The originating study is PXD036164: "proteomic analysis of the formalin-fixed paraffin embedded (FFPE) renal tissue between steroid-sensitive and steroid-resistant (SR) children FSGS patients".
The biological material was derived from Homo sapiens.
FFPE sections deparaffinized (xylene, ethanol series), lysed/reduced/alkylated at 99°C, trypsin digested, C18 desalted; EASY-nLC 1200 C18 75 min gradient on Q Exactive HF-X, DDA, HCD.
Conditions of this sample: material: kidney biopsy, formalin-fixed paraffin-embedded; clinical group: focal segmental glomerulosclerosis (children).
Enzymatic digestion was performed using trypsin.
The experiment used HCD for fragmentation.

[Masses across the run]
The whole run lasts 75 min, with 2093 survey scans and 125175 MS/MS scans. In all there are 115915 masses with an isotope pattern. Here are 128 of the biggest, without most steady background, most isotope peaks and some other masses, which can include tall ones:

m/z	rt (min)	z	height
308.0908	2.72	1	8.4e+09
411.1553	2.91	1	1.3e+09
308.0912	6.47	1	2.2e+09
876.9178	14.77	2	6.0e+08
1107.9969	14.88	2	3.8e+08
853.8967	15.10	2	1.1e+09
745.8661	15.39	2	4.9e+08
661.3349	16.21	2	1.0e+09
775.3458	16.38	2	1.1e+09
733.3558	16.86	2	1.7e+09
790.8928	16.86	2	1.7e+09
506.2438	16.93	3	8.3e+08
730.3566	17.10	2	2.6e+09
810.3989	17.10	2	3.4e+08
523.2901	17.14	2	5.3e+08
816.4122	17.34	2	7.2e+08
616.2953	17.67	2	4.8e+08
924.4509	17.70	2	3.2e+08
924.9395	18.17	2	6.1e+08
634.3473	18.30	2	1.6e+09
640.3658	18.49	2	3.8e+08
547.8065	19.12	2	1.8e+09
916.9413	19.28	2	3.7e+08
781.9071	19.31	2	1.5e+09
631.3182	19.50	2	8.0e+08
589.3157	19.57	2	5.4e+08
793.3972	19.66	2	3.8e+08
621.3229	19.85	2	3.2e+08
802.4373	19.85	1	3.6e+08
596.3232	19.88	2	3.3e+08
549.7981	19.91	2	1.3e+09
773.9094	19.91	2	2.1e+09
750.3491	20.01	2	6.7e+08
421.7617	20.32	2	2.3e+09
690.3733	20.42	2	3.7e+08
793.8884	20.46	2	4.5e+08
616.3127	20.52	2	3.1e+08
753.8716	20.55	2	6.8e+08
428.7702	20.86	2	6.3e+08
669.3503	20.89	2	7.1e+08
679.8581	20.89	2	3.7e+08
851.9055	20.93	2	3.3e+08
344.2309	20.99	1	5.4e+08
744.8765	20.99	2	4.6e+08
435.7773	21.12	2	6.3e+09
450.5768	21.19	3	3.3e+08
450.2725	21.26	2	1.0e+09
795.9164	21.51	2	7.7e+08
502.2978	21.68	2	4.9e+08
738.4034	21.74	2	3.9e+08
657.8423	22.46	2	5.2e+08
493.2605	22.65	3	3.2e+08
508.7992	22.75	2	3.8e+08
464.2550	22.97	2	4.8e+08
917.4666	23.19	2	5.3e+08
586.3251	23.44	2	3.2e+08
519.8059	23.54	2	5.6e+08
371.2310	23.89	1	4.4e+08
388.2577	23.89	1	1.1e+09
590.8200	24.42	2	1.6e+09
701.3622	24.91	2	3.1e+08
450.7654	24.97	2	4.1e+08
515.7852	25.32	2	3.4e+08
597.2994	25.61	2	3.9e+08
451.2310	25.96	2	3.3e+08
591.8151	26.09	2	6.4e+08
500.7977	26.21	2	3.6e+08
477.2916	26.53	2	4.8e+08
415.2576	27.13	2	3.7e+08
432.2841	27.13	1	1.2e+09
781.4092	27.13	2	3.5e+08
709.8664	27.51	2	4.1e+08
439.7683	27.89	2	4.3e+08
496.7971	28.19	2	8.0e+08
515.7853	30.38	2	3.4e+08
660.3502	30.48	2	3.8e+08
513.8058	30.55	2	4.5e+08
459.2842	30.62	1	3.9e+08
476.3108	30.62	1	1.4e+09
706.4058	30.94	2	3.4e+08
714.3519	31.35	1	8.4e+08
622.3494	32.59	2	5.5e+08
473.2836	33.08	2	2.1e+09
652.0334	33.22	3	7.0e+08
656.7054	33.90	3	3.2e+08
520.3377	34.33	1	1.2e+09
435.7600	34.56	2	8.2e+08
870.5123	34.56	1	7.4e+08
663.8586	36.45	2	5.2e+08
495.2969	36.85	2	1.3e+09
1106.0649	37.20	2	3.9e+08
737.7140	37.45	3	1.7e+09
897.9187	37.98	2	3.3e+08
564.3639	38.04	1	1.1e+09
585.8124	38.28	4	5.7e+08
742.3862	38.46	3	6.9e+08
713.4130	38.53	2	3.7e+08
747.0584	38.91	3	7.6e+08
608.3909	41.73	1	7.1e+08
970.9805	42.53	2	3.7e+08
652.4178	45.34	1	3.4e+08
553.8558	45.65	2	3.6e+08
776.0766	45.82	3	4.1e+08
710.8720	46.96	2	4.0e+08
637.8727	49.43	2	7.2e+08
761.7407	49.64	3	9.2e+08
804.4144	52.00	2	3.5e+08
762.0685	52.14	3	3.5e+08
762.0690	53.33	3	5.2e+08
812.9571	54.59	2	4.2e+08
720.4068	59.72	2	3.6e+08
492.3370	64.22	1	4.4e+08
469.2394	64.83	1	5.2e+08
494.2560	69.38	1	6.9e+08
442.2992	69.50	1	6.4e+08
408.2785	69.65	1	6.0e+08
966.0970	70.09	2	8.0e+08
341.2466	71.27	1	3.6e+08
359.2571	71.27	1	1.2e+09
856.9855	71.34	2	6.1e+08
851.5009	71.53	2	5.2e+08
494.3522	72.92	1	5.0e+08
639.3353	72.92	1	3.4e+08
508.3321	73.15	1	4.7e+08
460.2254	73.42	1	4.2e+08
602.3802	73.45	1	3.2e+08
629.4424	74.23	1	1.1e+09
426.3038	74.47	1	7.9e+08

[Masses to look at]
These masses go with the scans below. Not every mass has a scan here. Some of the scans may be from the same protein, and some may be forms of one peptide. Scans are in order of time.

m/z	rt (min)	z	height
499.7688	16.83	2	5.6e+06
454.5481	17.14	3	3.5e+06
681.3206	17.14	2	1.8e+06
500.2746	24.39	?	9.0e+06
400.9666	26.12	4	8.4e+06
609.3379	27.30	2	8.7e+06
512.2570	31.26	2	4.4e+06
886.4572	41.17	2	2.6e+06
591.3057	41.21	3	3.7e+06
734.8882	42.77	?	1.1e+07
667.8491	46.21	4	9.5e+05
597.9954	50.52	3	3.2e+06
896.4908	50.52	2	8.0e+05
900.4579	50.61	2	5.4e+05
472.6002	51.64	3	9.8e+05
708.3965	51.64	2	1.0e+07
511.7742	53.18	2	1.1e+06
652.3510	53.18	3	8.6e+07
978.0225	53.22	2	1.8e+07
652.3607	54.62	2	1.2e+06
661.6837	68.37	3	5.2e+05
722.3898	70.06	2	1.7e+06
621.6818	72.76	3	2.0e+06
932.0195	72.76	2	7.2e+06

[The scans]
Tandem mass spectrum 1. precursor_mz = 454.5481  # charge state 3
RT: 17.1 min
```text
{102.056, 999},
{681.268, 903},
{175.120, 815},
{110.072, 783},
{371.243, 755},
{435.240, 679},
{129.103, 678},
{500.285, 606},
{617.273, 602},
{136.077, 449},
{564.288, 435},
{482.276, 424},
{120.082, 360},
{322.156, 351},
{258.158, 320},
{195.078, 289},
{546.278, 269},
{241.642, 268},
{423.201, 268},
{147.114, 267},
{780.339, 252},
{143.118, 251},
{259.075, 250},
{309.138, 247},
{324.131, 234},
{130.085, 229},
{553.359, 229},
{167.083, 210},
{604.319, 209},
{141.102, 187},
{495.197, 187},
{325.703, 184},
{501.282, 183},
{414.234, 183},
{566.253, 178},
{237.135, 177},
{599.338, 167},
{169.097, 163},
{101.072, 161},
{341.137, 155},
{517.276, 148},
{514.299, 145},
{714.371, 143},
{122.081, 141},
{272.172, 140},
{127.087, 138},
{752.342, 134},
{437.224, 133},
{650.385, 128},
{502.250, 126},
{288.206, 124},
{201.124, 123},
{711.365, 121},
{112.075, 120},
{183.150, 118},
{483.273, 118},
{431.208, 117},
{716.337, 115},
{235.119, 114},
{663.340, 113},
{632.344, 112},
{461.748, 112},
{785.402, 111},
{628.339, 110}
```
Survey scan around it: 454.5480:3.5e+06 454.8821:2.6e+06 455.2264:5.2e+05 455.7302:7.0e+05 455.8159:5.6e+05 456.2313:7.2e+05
Best match: EM(ox)VHADVELM(ox)R [0.99]
Source protein: GDP-mannose 4,6 dehydratase (GMDS, O60547)
Identified fragments:
ion	m/z
a1	102.056
b6-H2O	681.268
y1	175.120
immonium H	110.072
y3-CH4SO	371.243
y3	435.240
y4-CH4SO	500.285
y4	564.288
y2	322.156
y2-CH4SO	258.158
y4-H2O	546.278
VHAD internal	423.201
b7-H2O	780.339
b2-H2O	259.075
HAD internal	324.131
b6-H2O(2+)	341.137

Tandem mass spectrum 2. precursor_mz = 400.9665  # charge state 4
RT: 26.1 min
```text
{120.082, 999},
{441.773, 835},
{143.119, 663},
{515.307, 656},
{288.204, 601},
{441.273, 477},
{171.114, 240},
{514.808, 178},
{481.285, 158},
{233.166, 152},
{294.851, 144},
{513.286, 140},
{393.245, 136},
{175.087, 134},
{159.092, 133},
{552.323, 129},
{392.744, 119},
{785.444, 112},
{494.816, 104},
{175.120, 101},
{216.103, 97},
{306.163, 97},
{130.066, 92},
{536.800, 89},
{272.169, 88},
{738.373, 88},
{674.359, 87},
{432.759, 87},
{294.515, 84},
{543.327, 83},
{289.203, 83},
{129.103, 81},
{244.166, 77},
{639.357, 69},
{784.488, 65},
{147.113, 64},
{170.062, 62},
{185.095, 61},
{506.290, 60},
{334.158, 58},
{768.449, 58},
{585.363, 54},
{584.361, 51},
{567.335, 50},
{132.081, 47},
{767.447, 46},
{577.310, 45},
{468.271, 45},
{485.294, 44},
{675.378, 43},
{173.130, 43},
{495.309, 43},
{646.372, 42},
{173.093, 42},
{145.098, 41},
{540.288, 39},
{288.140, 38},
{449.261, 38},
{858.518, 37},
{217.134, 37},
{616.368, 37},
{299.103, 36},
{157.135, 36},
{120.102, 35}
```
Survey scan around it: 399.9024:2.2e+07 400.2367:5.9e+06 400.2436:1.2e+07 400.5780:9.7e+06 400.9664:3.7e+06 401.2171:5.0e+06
Best match: no reliable match

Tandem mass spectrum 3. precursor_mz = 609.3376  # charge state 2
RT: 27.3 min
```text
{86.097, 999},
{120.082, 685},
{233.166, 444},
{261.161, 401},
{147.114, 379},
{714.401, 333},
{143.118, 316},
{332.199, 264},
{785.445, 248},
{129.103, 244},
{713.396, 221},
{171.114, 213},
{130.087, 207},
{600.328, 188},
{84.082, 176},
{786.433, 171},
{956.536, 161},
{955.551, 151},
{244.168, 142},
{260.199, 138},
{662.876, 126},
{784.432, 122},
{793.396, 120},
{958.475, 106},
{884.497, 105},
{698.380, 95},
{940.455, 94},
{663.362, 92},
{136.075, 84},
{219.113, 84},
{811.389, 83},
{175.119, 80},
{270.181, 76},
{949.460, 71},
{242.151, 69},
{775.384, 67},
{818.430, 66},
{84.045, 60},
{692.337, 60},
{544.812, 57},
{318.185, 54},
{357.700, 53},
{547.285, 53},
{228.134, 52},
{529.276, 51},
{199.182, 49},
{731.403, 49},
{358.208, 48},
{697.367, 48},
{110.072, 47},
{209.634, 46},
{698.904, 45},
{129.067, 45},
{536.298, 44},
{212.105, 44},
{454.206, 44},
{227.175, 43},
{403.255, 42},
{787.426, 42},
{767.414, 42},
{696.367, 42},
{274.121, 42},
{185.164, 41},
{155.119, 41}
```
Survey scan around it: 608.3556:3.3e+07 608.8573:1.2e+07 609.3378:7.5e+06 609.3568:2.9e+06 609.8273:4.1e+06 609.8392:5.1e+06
Best match: EQK(me)FYTFLK [0.80]
Source protein: Glutathione peroxidase 3 (GPX3, P22352), if the peptide is right
Identified fragments:
ion	m/z
immonium L/I	86.097
immonium F	120.082
y1	147.114
y1-H2O	129.103
y1-NH3	130.087
p-H2O(2+)	600.328
immonium K-NH3	84.082
y2	260.199
b6-H2O	793.396
b7	958.475
b7-H2O	940.455
immonium Y	136.075
b6	811.389
y6	818.430
immonium E-H2O	84.045
b5-H2O	692.337
y8(2+)	544.812
b4	547.285
b4-H2O	529.276
y8-NH3(2+)	536.298

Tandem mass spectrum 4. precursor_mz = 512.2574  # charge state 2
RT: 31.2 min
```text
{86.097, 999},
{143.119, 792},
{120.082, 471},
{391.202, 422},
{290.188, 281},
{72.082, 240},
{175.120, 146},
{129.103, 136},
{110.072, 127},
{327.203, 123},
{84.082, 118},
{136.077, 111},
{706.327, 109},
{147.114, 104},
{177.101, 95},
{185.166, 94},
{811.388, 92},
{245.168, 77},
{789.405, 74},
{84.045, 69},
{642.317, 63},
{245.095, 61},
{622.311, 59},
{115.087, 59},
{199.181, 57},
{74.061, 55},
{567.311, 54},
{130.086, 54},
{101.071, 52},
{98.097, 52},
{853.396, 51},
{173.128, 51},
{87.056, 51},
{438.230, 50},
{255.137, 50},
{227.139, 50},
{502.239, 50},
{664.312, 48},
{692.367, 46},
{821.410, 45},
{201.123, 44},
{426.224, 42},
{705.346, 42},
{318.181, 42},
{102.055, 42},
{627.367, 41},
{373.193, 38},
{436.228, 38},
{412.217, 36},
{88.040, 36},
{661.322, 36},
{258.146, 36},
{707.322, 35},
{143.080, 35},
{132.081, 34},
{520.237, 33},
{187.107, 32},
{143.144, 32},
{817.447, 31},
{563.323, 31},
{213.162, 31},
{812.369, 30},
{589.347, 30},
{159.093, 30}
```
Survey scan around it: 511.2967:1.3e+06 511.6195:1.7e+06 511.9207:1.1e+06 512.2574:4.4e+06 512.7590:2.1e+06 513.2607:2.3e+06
Best match: (cam)-LFWEPM(ox)K [0.75] / (cam)-LFWEP(ox)MK [0.15]
Source protein: Glutathione peroxidase 3 (GPX3, P22352) (or a close relative)
Identified fragments for the first candidate:
ion	m/z
immonium L/I	86.097
a1	143.119
immonium F	120.082
y3	391.202
a2	290.188
y1-H2O	129.103
y3-CH4SO	327.203
immonium K-NH3	84.082
y5	706.327
y1	147.114
immonium E-H2O	84.045
PM(ox) internal	245.095
y1-NH3	130.086
y6	853.396
y4-H2O	502.239
b2	318.181
immonium E	102.055
y3-H2O	373.193
y4	520.237
immonium W	159.093

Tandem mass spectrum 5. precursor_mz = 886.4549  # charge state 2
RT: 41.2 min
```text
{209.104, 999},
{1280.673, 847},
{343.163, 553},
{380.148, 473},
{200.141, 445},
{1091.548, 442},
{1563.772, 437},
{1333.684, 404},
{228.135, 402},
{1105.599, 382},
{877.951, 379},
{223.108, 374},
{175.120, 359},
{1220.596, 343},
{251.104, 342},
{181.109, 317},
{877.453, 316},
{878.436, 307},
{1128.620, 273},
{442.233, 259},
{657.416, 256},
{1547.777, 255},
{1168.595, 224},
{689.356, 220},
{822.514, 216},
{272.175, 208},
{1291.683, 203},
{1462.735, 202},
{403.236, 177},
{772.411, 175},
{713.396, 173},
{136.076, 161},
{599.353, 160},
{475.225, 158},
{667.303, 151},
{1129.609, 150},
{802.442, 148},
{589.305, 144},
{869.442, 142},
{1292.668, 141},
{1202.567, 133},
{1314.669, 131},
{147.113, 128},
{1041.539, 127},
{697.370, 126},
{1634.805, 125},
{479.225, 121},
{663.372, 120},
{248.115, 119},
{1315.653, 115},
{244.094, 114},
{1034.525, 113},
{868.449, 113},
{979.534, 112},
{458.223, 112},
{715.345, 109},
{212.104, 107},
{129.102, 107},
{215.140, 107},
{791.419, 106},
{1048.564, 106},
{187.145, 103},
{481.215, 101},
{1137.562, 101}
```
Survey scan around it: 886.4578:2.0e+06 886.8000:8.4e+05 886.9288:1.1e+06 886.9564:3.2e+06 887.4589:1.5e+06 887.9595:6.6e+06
Best match: HATGNWGYLDQVAALR [0.99]
Source protein: Cocaine esterase (CES2, O00748)
Identified fragments:
ion	m/z
b2	209.104
DQV internal	343.163
y14	1563.772
y10	1105.599
p-NH3(2+)	877.951
y1	175.120
a2	181.109
p-H2O(2+)	877.453
y6	657.416
y11	1291.683
y13	1462.735
immonium Y	136.076
b6	667.303
y15	1634.805
y9	1048.564
b5	481.215

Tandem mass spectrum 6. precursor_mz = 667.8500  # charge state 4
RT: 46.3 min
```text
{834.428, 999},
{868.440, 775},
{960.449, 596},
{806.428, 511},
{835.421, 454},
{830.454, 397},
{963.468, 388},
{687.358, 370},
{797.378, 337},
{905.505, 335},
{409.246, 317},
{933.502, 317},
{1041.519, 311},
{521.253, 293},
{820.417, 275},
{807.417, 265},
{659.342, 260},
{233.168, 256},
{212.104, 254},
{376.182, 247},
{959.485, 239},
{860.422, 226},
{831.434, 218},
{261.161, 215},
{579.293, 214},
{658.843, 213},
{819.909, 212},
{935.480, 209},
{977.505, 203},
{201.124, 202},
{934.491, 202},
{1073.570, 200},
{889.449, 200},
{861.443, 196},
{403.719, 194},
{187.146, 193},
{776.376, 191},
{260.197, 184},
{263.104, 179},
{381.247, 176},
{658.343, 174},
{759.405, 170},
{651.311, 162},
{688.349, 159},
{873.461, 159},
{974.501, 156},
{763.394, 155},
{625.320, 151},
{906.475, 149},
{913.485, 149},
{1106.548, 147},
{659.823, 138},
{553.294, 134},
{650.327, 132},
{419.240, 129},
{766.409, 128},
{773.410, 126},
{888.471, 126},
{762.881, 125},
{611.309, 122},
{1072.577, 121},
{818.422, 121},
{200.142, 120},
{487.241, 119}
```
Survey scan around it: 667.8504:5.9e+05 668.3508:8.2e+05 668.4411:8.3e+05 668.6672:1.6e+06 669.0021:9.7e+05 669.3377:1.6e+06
Best match: YVRPGGGFVPNFQLFEK(me)GDVNGEK [0.20] / YVRPGGGFVPNFQLFEKGDVNGE(me)K [0.05] / YVRPGGGFVPNFQLFE(me)KGDVNGEK [0.05] / YVRPGGGFVPNFQLFEKGD(me)VNGEK [0.05]
Source protein: Glutathione peroxidase 3 (GPX3, P22352), if the peptide is right
Identified fragments for the first candidate:
ion	m/z
b8	834.428
y15(2+)	868.440
a8	806.428
b7	687.358
a9	905.505
b9	933.502
y14(2+) M+1	820.417
PGG internal	212.104
b15-H2O(2+)	831.434
y15(3+)	579.293
y14(2+)	819.909
y11(2+)	625.320
b3	419.240
y13(2+)	762.881

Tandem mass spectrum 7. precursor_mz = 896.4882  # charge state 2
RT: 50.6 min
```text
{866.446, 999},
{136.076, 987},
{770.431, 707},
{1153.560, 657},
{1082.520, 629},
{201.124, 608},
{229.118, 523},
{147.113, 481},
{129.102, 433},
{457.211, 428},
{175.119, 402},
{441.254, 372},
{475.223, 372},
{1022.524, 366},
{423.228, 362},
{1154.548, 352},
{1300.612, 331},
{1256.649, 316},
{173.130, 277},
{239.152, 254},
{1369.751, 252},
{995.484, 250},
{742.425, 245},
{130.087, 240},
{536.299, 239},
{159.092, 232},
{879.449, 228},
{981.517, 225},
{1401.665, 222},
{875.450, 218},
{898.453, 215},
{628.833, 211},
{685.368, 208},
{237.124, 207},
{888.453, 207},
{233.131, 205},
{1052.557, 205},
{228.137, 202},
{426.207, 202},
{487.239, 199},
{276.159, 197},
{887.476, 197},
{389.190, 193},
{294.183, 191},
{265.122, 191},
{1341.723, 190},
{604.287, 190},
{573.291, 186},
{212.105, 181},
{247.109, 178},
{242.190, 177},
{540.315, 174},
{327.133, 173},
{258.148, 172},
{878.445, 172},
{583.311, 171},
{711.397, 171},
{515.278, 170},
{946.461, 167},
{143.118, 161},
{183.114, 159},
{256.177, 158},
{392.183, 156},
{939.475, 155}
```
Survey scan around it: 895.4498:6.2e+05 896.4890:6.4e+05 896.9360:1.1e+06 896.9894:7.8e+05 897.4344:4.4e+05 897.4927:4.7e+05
Best match: VRPGGGFVPNFQLFEK [0.90]
Source protein: Glutathione peroxidase 3 (GPX3, P22352)
Identified fragments:
ion	m/z
b8	770.431
y1	147.113
y1-H2O	129.102
y8	1022.524
y3	423.228
b12	1256.649
b2-NH3	239.152
b13	1369.751
y1-NH3	130.087
y4	536.299
b10	981.517
b12(2+)	628.833
b13(2+)	685.368
y2	276.159
p-H2O(2+)	887.476
PGG internal	212.105
y2-H2O	258.148
b2	256.177

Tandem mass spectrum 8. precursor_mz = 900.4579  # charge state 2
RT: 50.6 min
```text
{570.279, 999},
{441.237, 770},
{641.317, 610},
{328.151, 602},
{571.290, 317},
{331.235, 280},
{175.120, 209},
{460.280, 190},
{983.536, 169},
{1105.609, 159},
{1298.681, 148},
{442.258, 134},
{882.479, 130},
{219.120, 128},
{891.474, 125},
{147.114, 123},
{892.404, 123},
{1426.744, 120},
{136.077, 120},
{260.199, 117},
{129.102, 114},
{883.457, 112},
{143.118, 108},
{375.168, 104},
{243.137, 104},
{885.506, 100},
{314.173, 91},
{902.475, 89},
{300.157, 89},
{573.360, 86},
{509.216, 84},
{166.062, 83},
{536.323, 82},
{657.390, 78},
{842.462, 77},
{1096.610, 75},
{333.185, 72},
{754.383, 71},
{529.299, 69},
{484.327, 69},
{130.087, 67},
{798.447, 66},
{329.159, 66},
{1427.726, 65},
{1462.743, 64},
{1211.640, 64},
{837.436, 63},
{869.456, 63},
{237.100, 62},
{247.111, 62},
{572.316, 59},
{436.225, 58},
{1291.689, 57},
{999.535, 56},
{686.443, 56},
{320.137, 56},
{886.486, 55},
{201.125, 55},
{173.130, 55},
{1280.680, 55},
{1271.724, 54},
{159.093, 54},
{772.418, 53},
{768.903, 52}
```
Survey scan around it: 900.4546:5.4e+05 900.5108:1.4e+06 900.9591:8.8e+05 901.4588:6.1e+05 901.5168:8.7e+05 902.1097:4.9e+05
Best match: (fo)-HATGNWGYLDQVAALR [0.40]
Source protein: Cocaine esterase (CES2, O00748), if the peptide is right
Identified fragments:
ion	m/z
y1	175.120
y10	1105.609
immonium Y	136.077
y8	885.506
b5	509.216
b1	166.062
y13	1462.743
b2	237.100
y11	1291.689
b3-H2O	320.137
immonium W	159.093
y7	772.418

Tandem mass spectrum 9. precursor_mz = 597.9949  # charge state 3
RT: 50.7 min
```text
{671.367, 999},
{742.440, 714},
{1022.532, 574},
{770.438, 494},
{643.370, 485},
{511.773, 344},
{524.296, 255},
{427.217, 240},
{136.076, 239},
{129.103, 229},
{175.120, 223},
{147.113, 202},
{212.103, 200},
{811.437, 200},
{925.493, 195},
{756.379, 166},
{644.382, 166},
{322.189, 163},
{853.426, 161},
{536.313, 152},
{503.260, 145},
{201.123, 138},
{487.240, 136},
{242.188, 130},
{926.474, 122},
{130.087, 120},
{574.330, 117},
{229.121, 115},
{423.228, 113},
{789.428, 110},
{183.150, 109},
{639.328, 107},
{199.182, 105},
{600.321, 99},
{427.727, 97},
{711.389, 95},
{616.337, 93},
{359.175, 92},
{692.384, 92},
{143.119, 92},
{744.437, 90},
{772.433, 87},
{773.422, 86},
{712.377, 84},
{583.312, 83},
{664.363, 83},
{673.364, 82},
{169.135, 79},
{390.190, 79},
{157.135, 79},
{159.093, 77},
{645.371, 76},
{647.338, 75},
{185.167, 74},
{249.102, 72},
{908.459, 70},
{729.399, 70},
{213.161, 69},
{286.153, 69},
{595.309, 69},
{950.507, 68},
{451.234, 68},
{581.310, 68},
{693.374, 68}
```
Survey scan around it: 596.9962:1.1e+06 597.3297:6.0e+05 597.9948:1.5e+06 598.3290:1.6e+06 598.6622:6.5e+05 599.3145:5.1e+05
Same neutral mass as scan 7, in a different charge state and at about the same time. The peaks in common include that scan's b8, y1, y3 and y8.
Best match: VRPGGGFVPNFQLFEK [0.99]
Source protein: Glutathione peroxidase 3 (GPX3, P22352)
Identified fragments:
ion	m/z
b7	671.367
a8	742.440
y8	1022.532
b8	770.438
a7	643.370
y8(2+)	511.773
b6	524.296
y1-H2O	129.103
y1	147.113
PGG internal	212.103
y6	811.437
y7	925.493
y4	536.313
y8-NH3(2+)	503.260
y1-NH3	130.087
y3	423.228
PNFQL internal	600.321
PNF internal	359.175
y5	664.363
y5-NH3	647.338
y7-NH3	908.459

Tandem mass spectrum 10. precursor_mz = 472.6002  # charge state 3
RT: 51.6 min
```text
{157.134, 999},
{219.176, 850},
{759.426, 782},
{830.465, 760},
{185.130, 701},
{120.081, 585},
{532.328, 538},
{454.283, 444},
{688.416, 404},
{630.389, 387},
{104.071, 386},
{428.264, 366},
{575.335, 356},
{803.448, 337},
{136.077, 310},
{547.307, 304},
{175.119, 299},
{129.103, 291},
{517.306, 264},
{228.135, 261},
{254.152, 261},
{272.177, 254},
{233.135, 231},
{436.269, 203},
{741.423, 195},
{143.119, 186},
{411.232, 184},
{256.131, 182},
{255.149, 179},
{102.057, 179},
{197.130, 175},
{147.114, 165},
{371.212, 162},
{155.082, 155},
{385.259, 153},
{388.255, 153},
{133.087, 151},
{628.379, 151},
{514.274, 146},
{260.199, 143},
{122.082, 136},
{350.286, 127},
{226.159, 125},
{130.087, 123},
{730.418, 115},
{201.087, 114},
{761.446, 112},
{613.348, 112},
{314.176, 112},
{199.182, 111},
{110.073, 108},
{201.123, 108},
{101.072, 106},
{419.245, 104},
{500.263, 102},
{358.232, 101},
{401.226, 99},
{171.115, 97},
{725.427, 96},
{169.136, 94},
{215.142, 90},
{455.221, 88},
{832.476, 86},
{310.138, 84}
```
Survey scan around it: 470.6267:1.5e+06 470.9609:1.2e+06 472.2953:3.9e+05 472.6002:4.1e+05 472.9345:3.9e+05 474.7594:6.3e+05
Best match: M(ox)IPGVVDGVFLPR [0.98]
Source protein: Cocaine esterase (CES2, O00748)
Identified fragments:
ion	m/z
immonium F	120.081
y4	532.328
y6	688.416
y7	803.448
y1	175.119
PGV internal	254.152
y2	272.177
a2	233.135
y2-NH3	255.149
b2-CH4SO	197.130
y3	385.259
b5	514.274
b6	613.348
VVD internal	314.176

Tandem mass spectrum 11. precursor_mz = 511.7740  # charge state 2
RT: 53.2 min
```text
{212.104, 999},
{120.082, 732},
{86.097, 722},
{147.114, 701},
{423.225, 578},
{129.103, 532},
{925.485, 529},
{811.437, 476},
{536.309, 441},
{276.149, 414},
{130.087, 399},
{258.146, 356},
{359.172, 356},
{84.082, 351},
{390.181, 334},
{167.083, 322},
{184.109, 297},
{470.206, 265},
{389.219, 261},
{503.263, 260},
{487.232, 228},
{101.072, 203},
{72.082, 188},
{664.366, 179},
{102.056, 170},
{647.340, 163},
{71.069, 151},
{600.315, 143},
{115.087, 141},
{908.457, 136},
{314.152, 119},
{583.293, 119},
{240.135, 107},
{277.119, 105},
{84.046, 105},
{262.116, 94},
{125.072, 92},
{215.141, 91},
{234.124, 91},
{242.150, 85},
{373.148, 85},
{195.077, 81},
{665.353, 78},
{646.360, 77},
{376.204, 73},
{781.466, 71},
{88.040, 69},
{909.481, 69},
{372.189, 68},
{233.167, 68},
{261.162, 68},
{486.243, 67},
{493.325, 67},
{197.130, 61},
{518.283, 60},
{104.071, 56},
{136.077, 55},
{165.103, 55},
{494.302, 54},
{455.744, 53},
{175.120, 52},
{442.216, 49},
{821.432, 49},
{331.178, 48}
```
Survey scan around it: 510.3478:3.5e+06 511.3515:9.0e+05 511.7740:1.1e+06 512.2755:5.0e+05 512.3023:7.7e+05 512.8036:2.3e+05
Relative to scan 7, the neutral mass is about 769.43 Da lighter. Recurring here: that scan's y1, y3 and y4. Moved by the same mass: scan 7's b12 to 487.232 (b4 here), b13 to 600.315 (b5 here).
Best match: PNFQLFEK [0.99]
Source protein: Glutathione peroxidase 3 (GPX3, P22352)
Identified fragments:
ion	m/z
b2	212.104
immonium F	120.082
immonium L/I	86.097
y1	147.114
y3	423.225
y1-H2O	129.103
y7	925.485
y6	811.437
y4	536.309
y1-NH3	130.087
y2-H2O	258.146
b3	359.172
immonium K-NH3	84.082
NFQ internal	390.181
a2	184.109
b4-NH3	470.206
FQL internal	389.219
p-NH3(2+)	503.263
b4	487.232
immonium Q	101.072
y5	664.366
immonium E	102.056
y5-NH3	647.340
b5	600.315
y7-NH3	908.457
b5-NH3	583.293
FE internal	277.119
immonium E-H2O	84.046
QL internal	242.150
b2-NH3	195.077
y5-H2O	646.360
LF-CO internal	233.167
LF internal	261.162
a3	331.178

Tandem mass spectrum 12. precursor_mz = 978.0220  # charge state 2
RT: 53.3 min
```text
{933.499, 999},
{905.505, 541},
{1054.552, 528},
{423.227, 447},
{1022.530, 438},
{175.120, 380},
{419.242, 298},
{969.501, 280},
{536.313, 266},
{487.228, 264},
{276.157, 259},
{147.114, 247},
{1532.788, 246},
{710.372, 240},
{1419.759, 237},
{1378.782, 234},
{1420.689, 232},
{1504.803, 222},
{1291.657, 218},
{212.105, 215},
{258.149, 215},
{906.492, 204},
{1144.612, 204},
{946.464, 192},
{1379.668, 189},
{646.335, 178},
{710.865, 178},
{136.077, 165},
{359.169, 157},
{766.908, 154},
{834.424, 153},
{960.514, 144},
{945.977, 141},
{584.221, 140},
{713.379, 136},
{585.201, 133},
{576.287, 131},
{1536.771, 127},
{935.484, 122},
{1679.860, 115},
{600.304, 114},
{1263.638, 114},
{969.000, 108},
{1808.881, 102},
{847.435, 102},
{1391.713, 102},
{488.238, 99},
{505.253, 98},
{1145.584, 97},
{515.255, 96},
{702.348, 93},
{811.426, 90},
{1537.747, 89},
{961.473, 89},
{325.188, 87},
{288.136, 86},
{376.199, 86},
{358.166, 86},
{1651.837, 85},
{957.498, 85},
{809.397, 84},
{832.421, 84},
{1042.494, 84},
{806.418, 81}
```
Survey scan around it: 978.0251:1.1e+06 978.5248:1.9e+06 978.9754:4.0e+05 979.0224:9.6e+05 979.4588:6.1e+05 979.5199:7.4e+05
Relative to scan 9, the neutral mass is about 163.07 Da heavier. The peaks in common include that scan's y1, y3, y4, y6 and y8. Shifted by that mass: that scan's b7 to 834.424 (b8 here), b8 to 933.499 (b9 here).
Best match: YVRPGGGFVPNFQLFEK [0.99]
Source protein: Glutathione peroxidase 3 (GPX3, P22352)
Identified fragments:
ion	m/z
b9	933.499
a9	905.505
y3	423.227
y8	1022.530
b3	419.242
p-NH3(2+)	969.501
y4	536.313
PNFQ internal	487.228
y2	276.157
y1	147.114
b14	1532.788
b13(2+)	710.372
a14	1504.803
b12	1291.657
PN internal	212.105
y2-H2O	258.149
b11	1144.612
b12(2+)	646.335
immonium Y	136.077
b14(2+)	766.908
b8	834.424
y14	1536.771
b15	1679.860
p-H2O(2+)	969.000
b16	1808.881
y6	811.426

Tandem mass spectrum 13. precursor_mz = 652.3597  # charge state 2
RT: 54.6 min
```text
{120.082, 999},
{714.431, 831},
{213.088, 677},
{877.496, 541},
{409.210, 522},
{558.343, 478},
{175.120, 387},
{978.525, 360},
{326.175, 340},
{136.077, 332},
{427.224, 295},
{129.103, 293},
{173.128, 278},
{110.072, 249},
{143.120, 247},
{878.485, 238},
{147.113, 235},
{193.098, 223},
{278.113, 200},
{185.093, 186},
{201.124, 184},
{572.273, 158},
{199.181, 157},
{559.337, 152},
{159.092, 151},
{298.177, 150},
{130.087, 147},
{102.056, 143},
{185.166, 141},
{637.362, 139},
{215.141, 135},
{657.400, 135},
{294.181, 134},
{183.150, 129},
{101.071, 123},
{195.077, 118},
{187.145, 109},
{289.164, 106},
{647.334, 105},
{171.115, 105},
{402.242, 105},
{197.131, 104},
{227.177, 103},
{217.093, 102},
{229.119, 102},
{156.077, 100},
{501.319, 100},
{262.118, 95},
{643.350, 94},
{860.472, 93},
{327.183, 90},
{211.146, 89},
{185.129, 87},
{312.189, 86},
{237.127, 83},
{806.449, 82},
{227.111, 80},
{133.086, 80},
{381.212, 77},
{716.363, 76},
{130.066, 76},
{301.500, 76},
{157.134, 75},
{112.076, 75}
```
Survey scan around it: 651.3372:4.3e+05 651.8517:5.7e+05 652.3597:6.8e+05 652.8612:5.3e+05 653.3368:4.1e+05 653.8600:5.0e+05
Best match: (fo)-SPLTYGVGVLNR [0.90]
Source protein: Heat shock 70 kDa protein 12A (HSPA12A, O43301) (or a close relative)
Identified fragments:
ion	m/z
y7	714.431
b2	213.088
y8	877.496
b4-H2O	409.210
y5	558.343
y1	175.120
y9	978.525
b3	326.175
immonium Y	136.077
b4	427.224
a2	185.093
b5-H2O	572.273
a3	298.177
LT internal	215.141
y6	657.400
PL-CO internal	183.150
b2-H2O	195.077
LT-CO internal	187.145
y2	289.164
y3	402.242
LT-H2O internal	197.131
y4	501.319
p-H2O(2+)	643.350
y8-NH3	860.472
PL internal	211.146

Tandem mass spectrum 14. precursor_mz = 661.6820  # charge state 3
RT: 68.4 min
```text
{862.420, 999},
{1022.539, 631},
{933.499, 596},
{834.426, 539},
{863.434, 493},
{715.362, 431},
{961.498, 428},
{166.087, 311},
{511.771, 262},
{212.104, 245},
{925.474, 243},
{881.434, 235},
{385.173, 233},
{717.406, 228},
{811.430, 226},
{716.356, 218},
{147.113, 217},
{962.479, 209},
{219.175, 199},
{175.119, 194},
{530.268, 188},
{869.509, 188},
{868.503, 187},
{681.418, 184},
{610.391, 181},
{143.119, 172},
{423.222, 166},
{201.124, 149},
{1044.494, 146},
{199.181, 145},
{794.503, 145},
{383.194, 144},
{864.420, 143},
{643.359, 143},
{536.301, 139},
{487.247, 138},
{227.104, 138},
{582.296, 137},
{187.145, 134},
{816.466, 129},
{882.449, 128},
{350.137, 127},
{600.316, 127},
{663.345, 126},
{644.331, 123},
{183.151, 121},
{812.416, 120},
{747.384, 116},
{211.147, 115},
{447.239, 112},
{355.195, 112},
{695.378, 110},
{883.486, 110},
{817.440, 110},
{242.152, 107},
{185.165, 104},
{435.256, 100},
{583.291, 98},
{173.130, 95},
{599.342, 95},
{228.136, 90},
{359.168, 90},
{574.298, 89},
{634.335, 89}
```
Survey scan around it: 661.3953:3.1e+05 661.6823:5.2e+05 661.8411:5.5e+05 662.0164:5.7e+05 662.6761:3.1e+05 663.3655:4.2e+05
Against scan 12, the neutral mass is about 27.99 Da heavier. Recurring here: that scan's y1, y3, y4, y6 and y8. Shifted by that mass: that scan's b3 to 447.239, b8 to 862.420, b9 to 961.498.
Best match: (fo)-YVRPGGGFVPNFQLFEK [0.80]
Source protein: Glutathione peroxidase 3 (GPX3, P22352), if the peptide is right
Identified fragments:
ion	m/z
b8	862.420
y8	1022.539
a9	933.499
a8	834.426
b7	715.362
b9	961.498
y8(2+)	511.771
PGG internal	212.104
y7	925.474
y6	811.430
y1	147.113
y3	423.222
y4	536.301
PNFQL internal	600.316
y11(2+)	663.345
PNFQLF internal	747.384
b3	447.239
b5-H2O	583.291

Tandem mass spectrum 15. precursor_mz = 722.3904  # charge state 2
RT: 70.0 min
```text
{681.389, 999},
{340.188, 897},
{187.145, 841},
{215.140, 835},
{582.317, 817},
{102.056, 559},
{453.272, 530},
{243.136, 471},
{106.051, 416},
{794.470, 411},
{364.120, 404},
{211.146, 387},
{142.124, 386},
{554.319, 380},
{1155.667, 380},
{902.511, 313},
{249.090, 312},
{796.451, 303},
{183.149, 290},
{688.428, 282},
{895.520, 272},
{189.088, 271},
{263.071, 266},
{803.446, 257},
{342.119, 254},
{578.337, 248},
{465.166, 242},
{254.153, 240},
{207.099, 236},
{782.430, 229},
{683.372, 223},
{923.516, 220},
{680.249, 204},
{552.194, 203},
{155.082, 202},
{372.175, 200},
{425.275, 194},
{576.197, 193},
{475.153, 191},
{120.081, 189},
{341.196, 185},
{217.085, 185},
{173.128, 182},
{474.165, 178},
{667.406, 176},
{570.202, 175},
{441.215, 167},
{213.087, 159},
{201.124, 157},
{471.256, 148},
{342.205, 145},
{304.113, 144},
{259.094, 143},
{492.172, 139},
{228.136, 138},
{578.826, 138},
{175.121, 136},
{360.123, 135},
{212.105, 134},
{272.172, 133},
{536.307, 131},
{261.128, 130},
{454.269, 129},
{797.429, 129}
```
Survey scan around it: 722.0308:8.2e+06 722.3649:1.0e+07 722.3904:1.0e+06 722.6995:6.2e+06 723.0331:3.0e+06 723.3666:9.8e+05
Best match: (fo)-M(ox)IPGVVDGVFLPR [0.35]
Source protein: Cocaine esterase (CES2, O00748), if the peptide is right
Identified fragments:
ion	m/z
y11	1155.667
y8	902.511
y6	688.428
y7	803.446
y11(2+)	578.337
immonium F	120.081
y1	175.121
y2	272.172
a2	261.128

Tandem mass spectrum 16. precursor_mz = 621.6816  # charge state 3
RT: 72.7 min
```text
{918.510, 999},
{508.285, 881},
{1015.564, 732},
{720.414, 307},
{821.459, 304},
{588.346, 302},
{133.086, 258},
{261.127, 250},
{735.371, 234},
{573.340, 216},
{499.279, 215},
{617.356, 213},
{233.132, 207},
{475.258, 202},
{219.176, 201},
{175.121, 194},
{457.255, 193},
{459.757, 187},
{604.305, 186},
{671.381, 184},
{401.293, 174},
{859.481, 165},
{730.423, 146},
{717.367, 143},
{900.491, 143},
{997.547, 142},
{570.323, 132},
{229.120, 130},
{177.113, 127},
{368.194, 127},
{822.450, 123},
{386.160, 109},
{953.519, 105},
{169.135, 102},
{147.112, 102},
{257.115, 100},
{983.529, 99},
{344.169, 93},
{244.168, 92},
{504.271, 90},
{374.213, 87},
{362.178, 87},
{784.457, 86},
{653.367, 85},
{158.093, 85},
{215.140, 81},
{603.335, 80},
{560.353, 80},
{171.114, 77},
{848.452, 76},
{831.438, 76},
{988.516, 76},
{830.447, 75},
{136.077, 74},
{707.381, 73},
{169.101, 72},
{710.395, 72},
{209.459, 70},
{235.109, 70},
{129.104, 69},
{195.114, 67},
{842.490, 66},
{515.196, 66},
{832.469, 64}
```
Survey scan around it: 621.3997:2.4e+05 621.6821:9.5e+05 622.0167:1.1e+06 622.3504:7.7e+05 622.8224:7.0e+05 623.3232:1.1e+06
Best match: M(ox)LTLLM(ox)LPPTFGDLLR [0.99]
Source protein: Cocaine esterase (CES2, O00748)
Identified fragments:
ion	m/z
y8	918.510
y9(2+)	508.285
y9	1015.564
y6	720.414
y7	821.459
b5	588.346
b2	261.127
b6	735.371
y5	573.340
y4-NH3	499.279
a2	233.132
b4	475.258
y1	175.121
b4-H2O	457.255
y8(2+)	459.757
b6-CH4SO	671.381
y3	401.293
b6-H2O	717.367
y8-H2O	900.491
y9-H2O	997.547
b5-H2O	570.323
DL internal	229.120
b3-H2O	344.169
LLM(ox) internal	374.213
b3	362.178
y1-NH3	158.093
LT internal	215.140
a5	560.353
b7	848.452
b7-H2O	830.447
PP internal	195.114

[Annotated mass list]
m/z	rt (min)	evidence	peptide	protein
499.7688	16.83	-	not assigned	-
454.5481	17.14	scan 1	EM(ox)VHADVELM(ox)R	GMDS
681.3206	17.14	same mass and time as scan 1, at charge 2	EM(ox)VHADVELM(ox)R	GMDS
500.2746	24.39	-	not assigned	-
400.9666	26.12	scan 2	not assigned	-
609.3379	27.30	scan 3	EQK(me)FYTFLK (uncertain)	GPX3, if the peptide is right
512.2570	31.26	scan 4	(cam)-LFWEPM(ox)K (site uncertain)	GPX3 (or a close relative)
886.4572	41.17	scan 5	HATGNWGYLDQVAALR	CES2
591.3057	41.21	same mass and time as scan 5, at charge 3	HATGNWGYLDQVAALR	CES2
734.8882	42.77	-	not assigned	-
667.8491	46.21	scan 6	YVRPGGGFVPNFQLFEK(me)GDVNGEK (only a guess)	GPX3, if the peptide is right
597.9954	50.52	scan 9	VRPGGGFVPNFQLFEK	GPX3
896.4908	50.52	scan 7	VRPGGGFVPNFQLFEK	GPX3
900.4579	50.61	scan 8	(fo)-HATGNWGYLDQVAALR (only a guess)	CES2, if the peptide is right
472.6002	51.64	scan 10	M(ox)IPGVVDGVFLPR	CES2
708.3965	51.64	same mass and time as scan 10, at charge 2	M(ox)IPGVVDGVFLPR	CES2
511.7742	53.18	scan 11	PNFQLFEK	GPX3
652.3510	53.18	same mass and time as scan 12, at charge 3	YVRPGGGFVPNFQLFEK	GPX3
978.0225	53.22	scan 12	YVRPGGGFVPNFQLFEK	GPX3
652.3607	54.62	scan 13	(fo)-SPLTYGVGVLNR	HSPA12A (or a close relative)
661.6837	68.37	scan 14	(fo)-YVRPGGGFVPNFQLFEK (uncertain)	GPX3, if the peptide is right
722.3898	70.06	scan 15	(fo)-M(ox)IPGVVDGVFLPR (only a guess)	CES2, if the peptide is right
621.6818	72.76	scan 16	M(ox)LTLLM(ox)LPPTFGDLLR	CES2
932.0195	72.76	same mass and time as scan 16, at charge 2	M(ox)LTLLM(ox)LPPTFGDLLR	CES2

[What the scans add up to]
- Scans 4, 7, 9, 11 and 12: 4 peptides of Glutathione peroxidase 3 (GPX3, P22352). These scans cover residues 121-137 and 169-175 of its 226 residues. 1 of the peptides could also come from a close relative. Scans 3, 6 and 14 may belong here too.
- Scans 5, 10 and 16: 3 peptides of Cocaine esterase (CES2, O00748). These scans cover residues 191-206, 309-321 and 375-390 of its 559 residues. Scans 8 and 15 may belong here too.